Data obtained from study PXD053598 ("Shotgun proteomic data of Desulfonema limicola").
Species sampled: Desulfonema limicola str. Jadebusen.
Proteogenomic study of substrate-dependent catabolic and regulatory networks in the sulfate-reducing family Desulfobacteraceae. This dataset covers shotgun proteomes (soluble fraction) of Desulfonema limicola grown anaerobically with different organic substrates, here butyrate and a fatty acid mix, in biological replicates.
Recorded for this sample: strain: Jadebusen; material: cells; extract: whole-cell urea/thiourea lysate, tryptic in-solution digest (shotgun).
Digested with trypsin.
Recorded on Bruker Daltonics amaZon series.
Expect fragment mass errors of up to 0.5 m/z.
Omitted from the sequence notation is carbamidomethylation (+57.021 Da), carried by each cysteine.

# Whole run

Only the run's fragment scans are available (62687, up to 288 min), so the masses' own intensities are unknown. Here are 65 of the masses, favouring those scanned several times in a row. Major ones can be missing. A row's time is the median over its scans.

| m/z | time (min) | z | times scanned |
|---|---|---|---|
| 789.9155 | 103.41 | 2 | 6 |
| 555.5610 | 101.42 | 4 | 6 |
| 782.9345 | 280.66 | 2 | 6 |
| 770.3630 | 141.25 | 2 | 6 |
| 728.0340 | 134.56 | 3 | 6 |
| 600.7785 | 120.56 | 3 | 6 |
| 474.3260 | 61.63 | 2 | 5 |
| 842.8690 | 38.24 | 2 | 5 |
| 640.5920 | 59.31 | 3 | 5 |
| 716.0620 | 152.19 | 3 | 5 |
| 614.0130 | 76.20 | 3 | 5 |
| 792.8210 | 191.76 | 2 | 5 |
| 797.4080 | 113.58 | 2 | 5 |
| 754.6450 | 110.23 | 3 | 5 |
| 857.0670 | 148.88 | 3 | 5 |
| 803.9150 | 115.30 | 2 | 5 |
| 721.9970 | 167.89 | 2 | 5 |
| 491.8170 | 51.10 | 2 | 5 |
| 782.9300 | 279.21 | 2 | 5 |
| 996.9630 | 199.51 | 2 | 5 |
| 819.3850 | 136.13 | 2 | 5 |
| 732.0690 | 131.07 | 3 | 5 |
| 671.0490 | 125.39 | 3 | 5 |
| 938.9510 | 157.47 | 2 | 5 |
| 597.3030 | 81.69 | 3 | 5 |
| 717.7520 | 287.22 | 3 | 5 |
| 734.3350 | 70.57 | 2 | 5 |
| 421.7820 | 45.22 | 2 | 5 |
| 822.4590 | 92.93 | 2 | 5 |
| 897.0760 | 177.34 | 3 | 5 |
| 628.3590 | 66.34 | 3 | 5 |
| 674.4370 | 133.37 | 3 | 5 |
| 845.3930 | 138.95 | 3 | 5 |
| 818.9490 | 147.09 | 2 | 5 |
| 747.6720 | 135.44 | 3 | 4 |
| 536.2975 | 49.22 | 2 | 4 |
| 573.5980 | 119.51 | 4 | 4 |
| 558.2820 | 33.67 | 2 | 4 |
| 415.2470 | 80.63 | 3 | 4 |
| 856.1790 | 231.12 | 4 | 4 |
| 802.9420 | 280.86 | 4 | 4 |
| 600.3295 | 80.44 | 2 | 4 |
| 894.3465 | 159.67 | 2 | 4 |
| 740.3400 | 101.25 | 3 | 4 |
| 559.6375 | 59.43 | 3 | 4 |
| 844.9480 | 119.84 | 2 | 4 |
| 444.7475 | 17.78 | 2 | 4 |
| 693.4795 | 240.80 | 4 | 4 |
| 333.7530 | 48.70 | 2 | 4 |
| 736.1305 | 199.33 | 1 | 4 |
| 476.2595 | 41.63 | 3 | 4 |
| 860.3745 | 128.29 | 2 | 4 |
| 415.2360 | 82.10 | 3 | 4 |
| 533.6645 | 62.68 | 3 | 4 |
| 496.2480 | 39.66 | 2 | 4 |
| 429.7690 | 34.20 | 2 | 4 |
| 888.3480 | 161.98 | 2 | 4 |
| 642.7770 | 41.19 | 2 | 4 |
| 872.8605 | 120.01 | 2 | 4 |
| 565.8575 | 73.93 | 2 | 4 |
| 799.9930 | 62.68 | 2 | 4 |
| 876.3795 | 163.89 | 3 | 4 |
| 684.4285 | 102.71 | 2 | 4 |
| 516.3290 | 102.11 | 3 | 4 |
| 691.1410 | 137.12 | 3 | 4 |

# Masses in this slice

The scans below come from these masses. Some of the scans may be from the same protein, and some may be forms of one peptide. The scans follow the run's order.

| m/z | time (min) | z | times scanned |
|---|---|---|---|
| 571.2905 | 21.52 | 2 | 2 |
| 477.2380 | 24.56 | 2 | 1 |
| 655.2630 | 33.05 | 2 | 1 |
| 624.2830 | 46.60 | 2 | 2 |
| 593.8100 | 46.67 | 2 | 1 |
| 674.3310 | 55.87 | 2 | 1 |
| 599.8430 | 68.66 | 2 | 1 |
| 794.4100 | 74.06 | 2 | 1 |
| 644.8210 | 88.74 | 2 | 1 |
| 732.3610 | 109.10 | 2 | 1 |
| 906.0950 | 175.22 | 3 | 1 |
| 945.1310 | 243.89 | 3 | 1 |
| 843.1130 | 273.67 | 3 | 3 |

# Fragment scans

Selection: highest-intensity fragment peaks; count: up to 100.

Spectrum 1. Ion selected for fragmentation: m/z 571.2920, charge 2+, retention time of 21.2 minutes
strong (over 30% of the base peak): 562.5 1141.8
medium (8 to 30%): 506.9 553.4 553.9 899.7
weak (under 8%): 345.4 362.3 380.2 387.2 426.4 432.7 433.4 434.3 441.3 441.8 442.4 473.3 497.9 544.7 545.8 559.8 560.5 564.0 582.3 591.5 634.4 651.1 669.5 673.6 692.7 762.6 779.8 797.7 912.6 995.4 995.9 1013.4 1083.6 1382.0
First choice: ELHAMSKPTK - 99%
Fragment annotation: y3 345.4, b3-H2O 362.3, b4-H2O 433.4, b4-H2O 13C 434.3, y9++ 506.9, parent-H2O++ 562.5, b5 582.3, y6-H2O 673.6, y7 762.6, y8 899.7

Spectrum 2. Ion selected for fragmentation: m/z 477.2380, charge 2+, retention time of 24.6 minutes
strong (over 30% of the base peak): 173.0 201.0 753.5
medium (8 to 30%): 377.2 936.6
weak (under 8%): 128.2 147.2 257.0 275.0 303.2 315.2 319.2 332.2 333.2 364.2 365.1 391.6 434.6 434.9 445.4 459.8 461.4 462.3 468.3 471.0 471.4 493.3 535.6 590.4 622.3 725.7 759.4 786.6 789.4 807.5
First choice: SIYEEGQK - 99%
Fragment annotation: y1 147.2, a2 173.0, b2 201.0, y3 332.2, b3 364.2, y6++ 377.2, parent-H2O++ 468.3, y5 590.4, y6 753.5

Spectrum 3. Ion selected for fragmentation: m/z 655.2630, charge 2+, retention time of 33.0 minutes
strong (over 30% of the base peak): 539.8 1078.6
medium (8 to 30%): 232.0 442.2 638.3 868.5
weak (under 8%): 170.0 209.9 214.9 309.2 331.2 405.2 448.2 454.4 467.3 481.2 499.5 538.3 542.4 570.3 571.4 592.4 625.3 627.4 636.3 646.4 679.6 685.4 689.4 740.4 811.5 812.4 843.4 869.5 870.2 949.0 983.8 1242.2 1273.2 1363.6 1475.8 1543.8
First choice: ACPIGADSACCK - 99%
Fragment annotation: b2 232.0, b4 442.2, y3 467.3, b5-H2O 481.2, y4 538.3, y10++ 539.8, y5 625.3, parent-H2O++ 646.4, b7 685.4, y6 740.4, y7 811.5, y7 13C 812.4, b9 843.4, y8 868.5, y8 13C 869.5, y10 1078.6

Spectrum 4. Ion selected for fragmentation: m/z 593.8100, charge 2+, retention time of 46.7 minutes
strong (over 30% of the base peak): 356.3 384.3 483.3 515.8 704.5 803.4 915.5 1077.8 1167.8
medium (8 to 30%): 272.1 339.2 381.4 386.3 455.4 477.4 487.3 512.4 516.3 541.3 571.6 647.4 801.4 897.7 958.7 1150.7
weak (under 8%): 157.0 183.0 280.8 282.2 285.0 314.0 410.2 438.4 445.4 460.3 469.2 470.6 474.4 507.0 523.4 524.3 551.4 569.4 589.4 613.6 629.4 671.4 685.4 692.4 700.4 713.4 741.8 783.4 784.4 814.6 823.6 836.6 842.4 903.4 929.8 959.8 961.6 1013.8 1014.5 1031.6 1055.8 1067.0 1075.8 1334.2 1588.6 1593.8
First choice: GVAGVVGCTNPR - 99%
Fragment annotation: y2 272.1, a5 356.3, b5 384.3, y3 386.3, a6 455.4, y4-H2O 469.2, b6 483.3, y4 487.3, a7 512.4, y10++ 515.8, y5-H2O 629.4, y5 647.4, b8 700.4, y6 704.5, b9-H2O 783.4, b9-NH3 784.4, b9 801.4, y7 803.4, b10 915.5

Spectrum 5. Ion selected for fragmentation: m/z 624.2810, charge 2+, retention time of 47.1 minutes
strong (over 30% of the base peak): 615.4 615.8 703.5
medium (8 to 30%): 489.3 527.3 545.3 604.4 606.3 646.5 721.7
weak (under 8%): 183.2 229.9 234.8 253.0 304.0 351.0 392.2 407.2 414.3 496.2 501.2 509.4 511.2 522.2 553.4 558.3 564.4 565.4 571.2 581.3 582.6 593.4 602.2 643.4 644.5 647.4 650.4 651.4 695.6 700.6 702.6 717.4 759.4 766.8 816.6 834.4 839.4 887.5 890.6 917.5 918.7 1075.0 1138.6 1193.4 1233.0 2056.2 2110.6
First choice: DNTTIVDGAGER - 99%
Fragment annotation: y5 489.3, b5-H2O 527.3, b5 545.3, y6 604.4, parent-H2O++ 615.4, b6 644.5, y7 703.5, b7 759.4, b9 887.5, y9 917.5

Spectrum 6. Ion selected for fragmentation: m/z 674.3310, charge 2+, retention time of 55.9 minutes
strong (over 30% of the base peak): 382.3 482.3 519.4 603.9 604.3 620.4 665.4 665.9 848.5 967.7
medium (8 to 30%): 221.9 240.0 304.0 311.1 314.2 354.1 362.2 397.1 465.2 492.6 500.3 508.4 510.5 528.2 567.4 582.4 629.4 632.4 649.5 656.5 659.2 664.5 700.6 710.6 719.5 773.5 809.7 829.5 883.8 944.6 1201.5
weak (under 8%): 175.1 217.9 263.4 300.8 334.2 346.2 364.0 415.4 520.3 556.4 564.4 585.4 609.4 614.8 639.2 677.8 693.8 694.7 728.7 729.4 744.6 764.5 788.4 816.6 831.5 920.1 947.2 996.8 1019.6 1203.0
First choice: ALESVEVTDEQK - 99%
Fragment annotation: b3 314.2, b5-H2O 482.3, b5 500.3, y4 519.4, y4 13C 520.3, y10++ 582.4, y5 620.4, b6 629.4, parent-H2O++ 665.4, b7-H2O 710.6, y6 719.5, b8 829.5, y7-NH3 831.5, y7 848.5, b9 944.6, b11 1201.5

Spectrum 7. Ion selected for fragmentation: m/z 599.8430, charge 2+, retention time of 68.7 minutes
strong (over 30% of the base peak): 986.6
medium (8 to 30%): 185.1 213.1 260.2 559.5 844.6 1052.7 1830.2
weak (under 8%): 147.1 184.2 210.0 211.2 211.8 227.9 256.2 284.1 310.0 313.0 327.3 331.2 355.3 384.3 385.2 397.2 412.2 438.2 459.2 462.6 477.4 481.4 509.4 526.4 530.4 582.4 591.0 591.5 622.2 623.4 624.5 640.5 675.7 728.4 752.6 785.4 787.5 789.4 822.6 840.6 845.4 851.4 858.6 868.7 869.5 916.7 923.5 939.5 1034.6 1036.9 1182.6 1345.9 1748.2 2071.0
First choice: LVAAGNNPMAIK - 99%
Fragment annotation: y1 147.1, a2 185.1, b2 213.1, y2 260.2, b3 284.1, a4 327.3, y3 331.2, b4 355.3, b6-NH3 509.4, b6 526.4, y5 559.5, parent-H2O++ 591.0, b7-H2O 622.2, b7-NH3 623.4, b7 640.5, y7 787.5, y8 844.6, y8 13C 845.4, b9 868.7, b9 13C 869.5, b10 939.5, y10 986.6, b11 1052.7

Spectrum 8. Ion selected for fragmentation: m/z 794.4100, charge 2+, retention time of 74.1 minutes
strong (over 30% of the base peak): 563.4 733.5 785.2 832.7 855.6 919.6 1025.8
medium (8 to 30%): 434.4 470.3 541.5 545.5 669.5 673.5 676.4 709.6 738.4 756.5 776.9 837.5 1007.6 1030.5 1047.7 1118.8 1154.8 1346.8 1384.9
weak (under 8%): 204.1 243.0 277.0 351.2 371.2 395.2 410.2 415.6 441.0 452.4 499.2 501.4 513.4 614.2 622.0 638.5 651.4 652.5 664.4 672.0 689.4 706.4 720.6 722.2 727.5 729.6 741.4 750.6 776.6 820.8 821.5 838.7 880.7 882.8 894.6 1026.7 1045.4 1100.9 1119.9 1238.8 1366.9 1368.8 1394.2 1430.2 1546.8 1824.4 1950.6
First choice: LEQVAQSVGIETEGK - 99%
Fragment annotation: b3 371.2, y4 434.4, b4-H2O 452.4, b4 470.3, a5 513.4, b5 541.5, y5-H2O 545.5, y5 563.4, b6-H2O 651.4, b6-NH3 652.5, b6 669.5, y13++ 673.5, y6 676.4, y7 733.5, b7 756.5, parent-H2O++ 785.2, y8 832.7, b8-H2O 837.5, b8-NH3 838.7, b8 855.6, b9-H2O 894.6, y9 919.6, b10-H2O 1007.6, b10 1025.8, b10 13C 1026.7, y10 1047.7, y11 1118.8, y11 13C 1119.9, b11 1154.8, b12-NH3 1238.8, b13-H2O 1366.9, b13 1384.9

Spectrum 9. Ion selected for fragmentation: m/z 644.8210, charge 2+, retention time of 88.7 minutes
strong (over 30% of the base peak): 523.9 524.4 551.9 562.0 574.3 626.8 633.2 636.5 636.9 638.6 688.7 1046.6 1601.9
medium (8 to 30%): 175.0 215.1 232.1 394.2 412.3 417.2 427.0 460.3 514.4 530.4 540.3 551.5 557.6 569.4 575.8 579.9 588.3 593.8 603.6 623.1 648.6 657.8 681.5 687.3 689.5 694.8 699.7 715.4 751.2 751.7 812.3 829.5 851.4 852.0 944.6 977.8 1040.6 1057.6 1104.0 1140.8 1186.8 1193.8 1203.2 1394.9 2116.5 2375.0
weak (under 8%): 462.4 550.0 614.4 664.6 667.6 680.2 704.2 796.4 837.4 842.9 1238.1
First choice: LENMNLNDLGR - 99%
Fragment annotation: y1 175.0, a2 or y2-NH3 215.1, y2 232.1, y4 460.3, y9++ 523.9, y5 574.3, y10++ 588.3, y6 687.3, b6 715.4, b7-NH3 812.3, b7 829.5, b8 944.6, b9-NH3 1040.6, y9 1046.6, b9 1057.6

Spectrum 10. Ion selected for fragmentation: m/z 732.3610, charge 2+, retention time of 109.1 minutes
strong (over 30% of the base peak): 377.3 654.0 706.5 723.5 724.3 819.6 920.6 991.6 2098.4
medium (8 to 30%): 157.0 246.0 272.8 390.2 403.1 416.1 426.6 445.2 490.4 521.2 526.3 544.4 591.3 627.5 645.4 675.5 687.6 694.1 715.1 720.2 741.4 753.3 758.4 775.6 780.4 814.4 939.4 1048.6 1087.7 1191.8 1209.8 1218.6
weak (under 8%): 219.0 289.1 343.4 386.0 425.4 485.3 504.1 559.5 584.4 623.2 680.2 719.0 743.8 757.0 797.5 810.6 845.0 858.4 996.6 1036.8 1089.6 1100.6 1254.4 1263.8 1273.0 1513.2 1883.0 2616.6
First choice: VGVCGATIDTIMAR - 99%
Fragment annotation: b2 157.0, y2 246.0, y3 377.3, b4 416.1, a5 445.2, y4 490.4, b6-H2O 526.3, b6 544.4, y5 591.3, b7-H2O 627.5, b7 645.4, y6 706.5, parent-H2O++ 723.5, parent-NH3++ 724.3, b8 758.4, y7 819.6, y8 920.6, y9 991.6, y10 1048.6, b11 1087.7, b12 1218.6

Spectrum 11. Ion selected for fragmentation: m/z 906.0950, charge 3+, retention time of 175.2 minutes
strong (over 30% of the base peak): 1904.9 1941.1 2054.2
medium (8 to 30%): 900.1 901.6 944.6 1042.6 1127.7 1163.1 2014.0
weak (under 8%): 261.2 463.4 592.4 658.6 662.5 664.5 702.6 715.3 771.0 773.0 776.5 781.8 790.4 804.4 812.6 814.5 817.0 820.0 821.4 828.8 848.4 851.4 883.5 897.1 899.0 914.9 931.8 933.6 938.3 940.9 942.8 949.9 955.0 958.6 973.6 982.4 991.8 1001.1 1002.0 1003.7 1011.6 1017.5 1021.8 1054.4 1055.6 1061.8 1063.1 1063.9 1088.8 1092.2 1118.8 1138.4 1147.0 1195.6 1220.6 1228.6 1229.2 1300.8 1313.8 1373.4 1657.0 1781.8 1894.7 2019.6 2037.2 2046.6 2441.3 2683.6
First choice: EIAQVGTISANNDETIGNIIAEAMNK - 99%
Fragment annotation: y2 261.2, y4 463.4, y5 592.4, y13++ 702.6, y7 776.5, b8 812.6, y15++ 817.0, b16-H2O++ 820.0, parent-H2O+++ 900.1, y9 1003.7, y10-H2O 1042.6, b21++ 1063.1, y21++ 1088.8, b22-H2O++ 1118.8, b22++ 1127.7, y22++ 1138.4, b23++ 1163.1, b13 1313.8, b16 1657.0, y18 1904.9, b19 1941.1, b20-NH3 2037.2, b20 2054.2

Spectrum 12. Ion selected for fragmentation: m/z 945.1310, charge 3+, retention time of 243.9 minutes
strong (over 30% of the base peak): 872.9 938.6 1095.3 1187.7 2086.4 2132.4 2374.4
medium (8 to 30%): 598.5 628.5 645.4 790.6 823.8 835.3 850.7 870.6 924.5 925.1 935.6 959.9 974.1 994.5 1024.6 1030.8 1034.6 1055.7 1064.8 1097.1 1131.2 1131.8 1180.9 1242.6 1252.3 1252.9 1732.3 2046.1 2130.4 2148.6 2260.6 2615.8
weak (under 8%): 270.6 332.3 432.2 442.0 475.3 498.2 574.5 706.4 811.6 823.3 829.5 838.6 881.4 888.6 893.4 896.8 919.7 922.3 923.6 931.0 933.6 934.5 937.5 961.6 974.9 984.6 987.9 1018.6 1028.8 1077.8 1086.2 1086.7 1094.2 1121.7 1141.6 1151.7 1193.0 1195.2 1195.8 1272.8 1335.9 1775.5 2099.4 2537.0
First choice: FALQNAGSVASLMLTTEAMIADKPEPK - 90%
Fragment annotation: b3 332.3, b5 574.5, y5 598.5, b6-NH3 628.5, b6 645.4, b9-H2O 870.6, y25+++ 872.9, b9 888.6, y21-H2O++ 1086.2, y21++ 1095.3, a12 1131.8, y23++ 1187.7, b13-H2O 1272.8, y20 2132.4, y22 2260.6, y23 2374.4, y25 2615.8

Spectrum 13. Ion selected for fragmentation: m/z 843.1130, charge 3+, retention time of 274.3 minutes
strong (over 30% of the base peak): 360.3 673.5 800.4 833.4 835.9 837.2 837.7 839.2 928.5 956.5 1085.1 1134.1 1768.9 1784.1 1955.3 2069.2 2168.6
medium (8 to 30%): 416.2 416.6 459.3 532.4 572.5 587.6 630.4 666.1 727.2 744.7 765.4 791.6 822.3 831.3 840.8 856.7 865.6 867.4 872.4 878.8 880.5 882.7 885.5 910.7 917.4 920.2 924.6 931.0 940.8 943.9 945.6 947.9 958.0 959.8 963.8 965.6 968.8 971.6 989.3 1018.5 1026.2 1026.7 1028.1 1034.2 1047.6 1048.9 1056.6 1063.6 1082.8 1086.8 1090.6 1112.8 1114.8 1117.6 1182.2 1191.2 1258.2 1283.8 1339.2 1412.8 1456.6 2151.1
First choice: MGKPLMIIAEDVDGEALATLVVNK - 99%
Fragment annotation: y3 360.3, y4 459.3, y5 572.5, a6 630.4, y6 673.5, b14-H2O++ 727.2, y7 744.7, b15-H2O++ 791.6, b15++ 800.4, y16++ 822.3, b16++ 835.9, parent-H2O+++ 837.2, a8 856.7, y9-H2O 910.7, b18++ or y9 928.5, b20-H2O++ 1026.2, y20-H2O++ 1048.9, a10 1056.6, b21++ 1085.1, y11 1114.8, b22++ 1134.1, b23-H2O++ 1182.2, b23++ 1191.2, b17 1784.1, b20 2069.2

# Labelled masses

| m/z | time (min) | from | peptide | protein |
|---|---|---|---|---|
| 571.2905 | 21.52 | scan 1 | ELHAMSKPTK | groL |
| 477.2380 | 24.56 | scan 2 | SIYEEGQK | groL |
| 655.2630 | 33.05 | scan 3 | ACPIGADSACCK | cdhA |
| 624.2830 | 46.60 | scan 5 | DNTTIVDGAGER | groL |
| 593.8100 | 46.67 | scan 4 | GVAGVVGCTNPR | cdhA |
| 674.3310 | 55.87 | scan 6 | ALESVEVTDEQK | groL |
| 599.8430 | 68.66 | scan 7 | LVAAGNNPMAIK | groL |
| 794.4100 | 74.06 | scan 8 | LEQVAQSVGIETEGK | cdhA |
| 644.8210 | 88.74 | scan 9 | LENMNLNDLGR | groL |
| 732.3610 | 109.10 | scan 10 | VGVCGATIDTIMAR | cdhA |
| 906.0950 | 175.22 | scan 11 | EIAQVGTISANNDETIGNIIAEAMNK | groL |
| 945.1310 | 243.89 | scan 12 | FALQNAGSVASLMLTTEAMIADKPEPK | groL |
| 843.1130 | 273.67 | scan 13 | MGKPLMIIAEDVDGEALATLVVNK | groL |

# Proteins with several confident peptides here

- Scans 1, 2, 5, 6, 7, 9, 11, 12 and 13: 9 peptides of Chaperonin GroEL (groL, A0A975BD65). These scans cover residues 97-116, 129-138, 142-167, 242-265, 308-318, 327-338, 424-435 and 500-526 of its 549 residues.
- Scans 3, 4, 8 and 10: 4 peptides of Carbon monoxide dehydrogenase (cdhA, A0A975B5C7). These scans cover residues 47-58, 76-89, 132-146 and 448-459 of its 654 residues.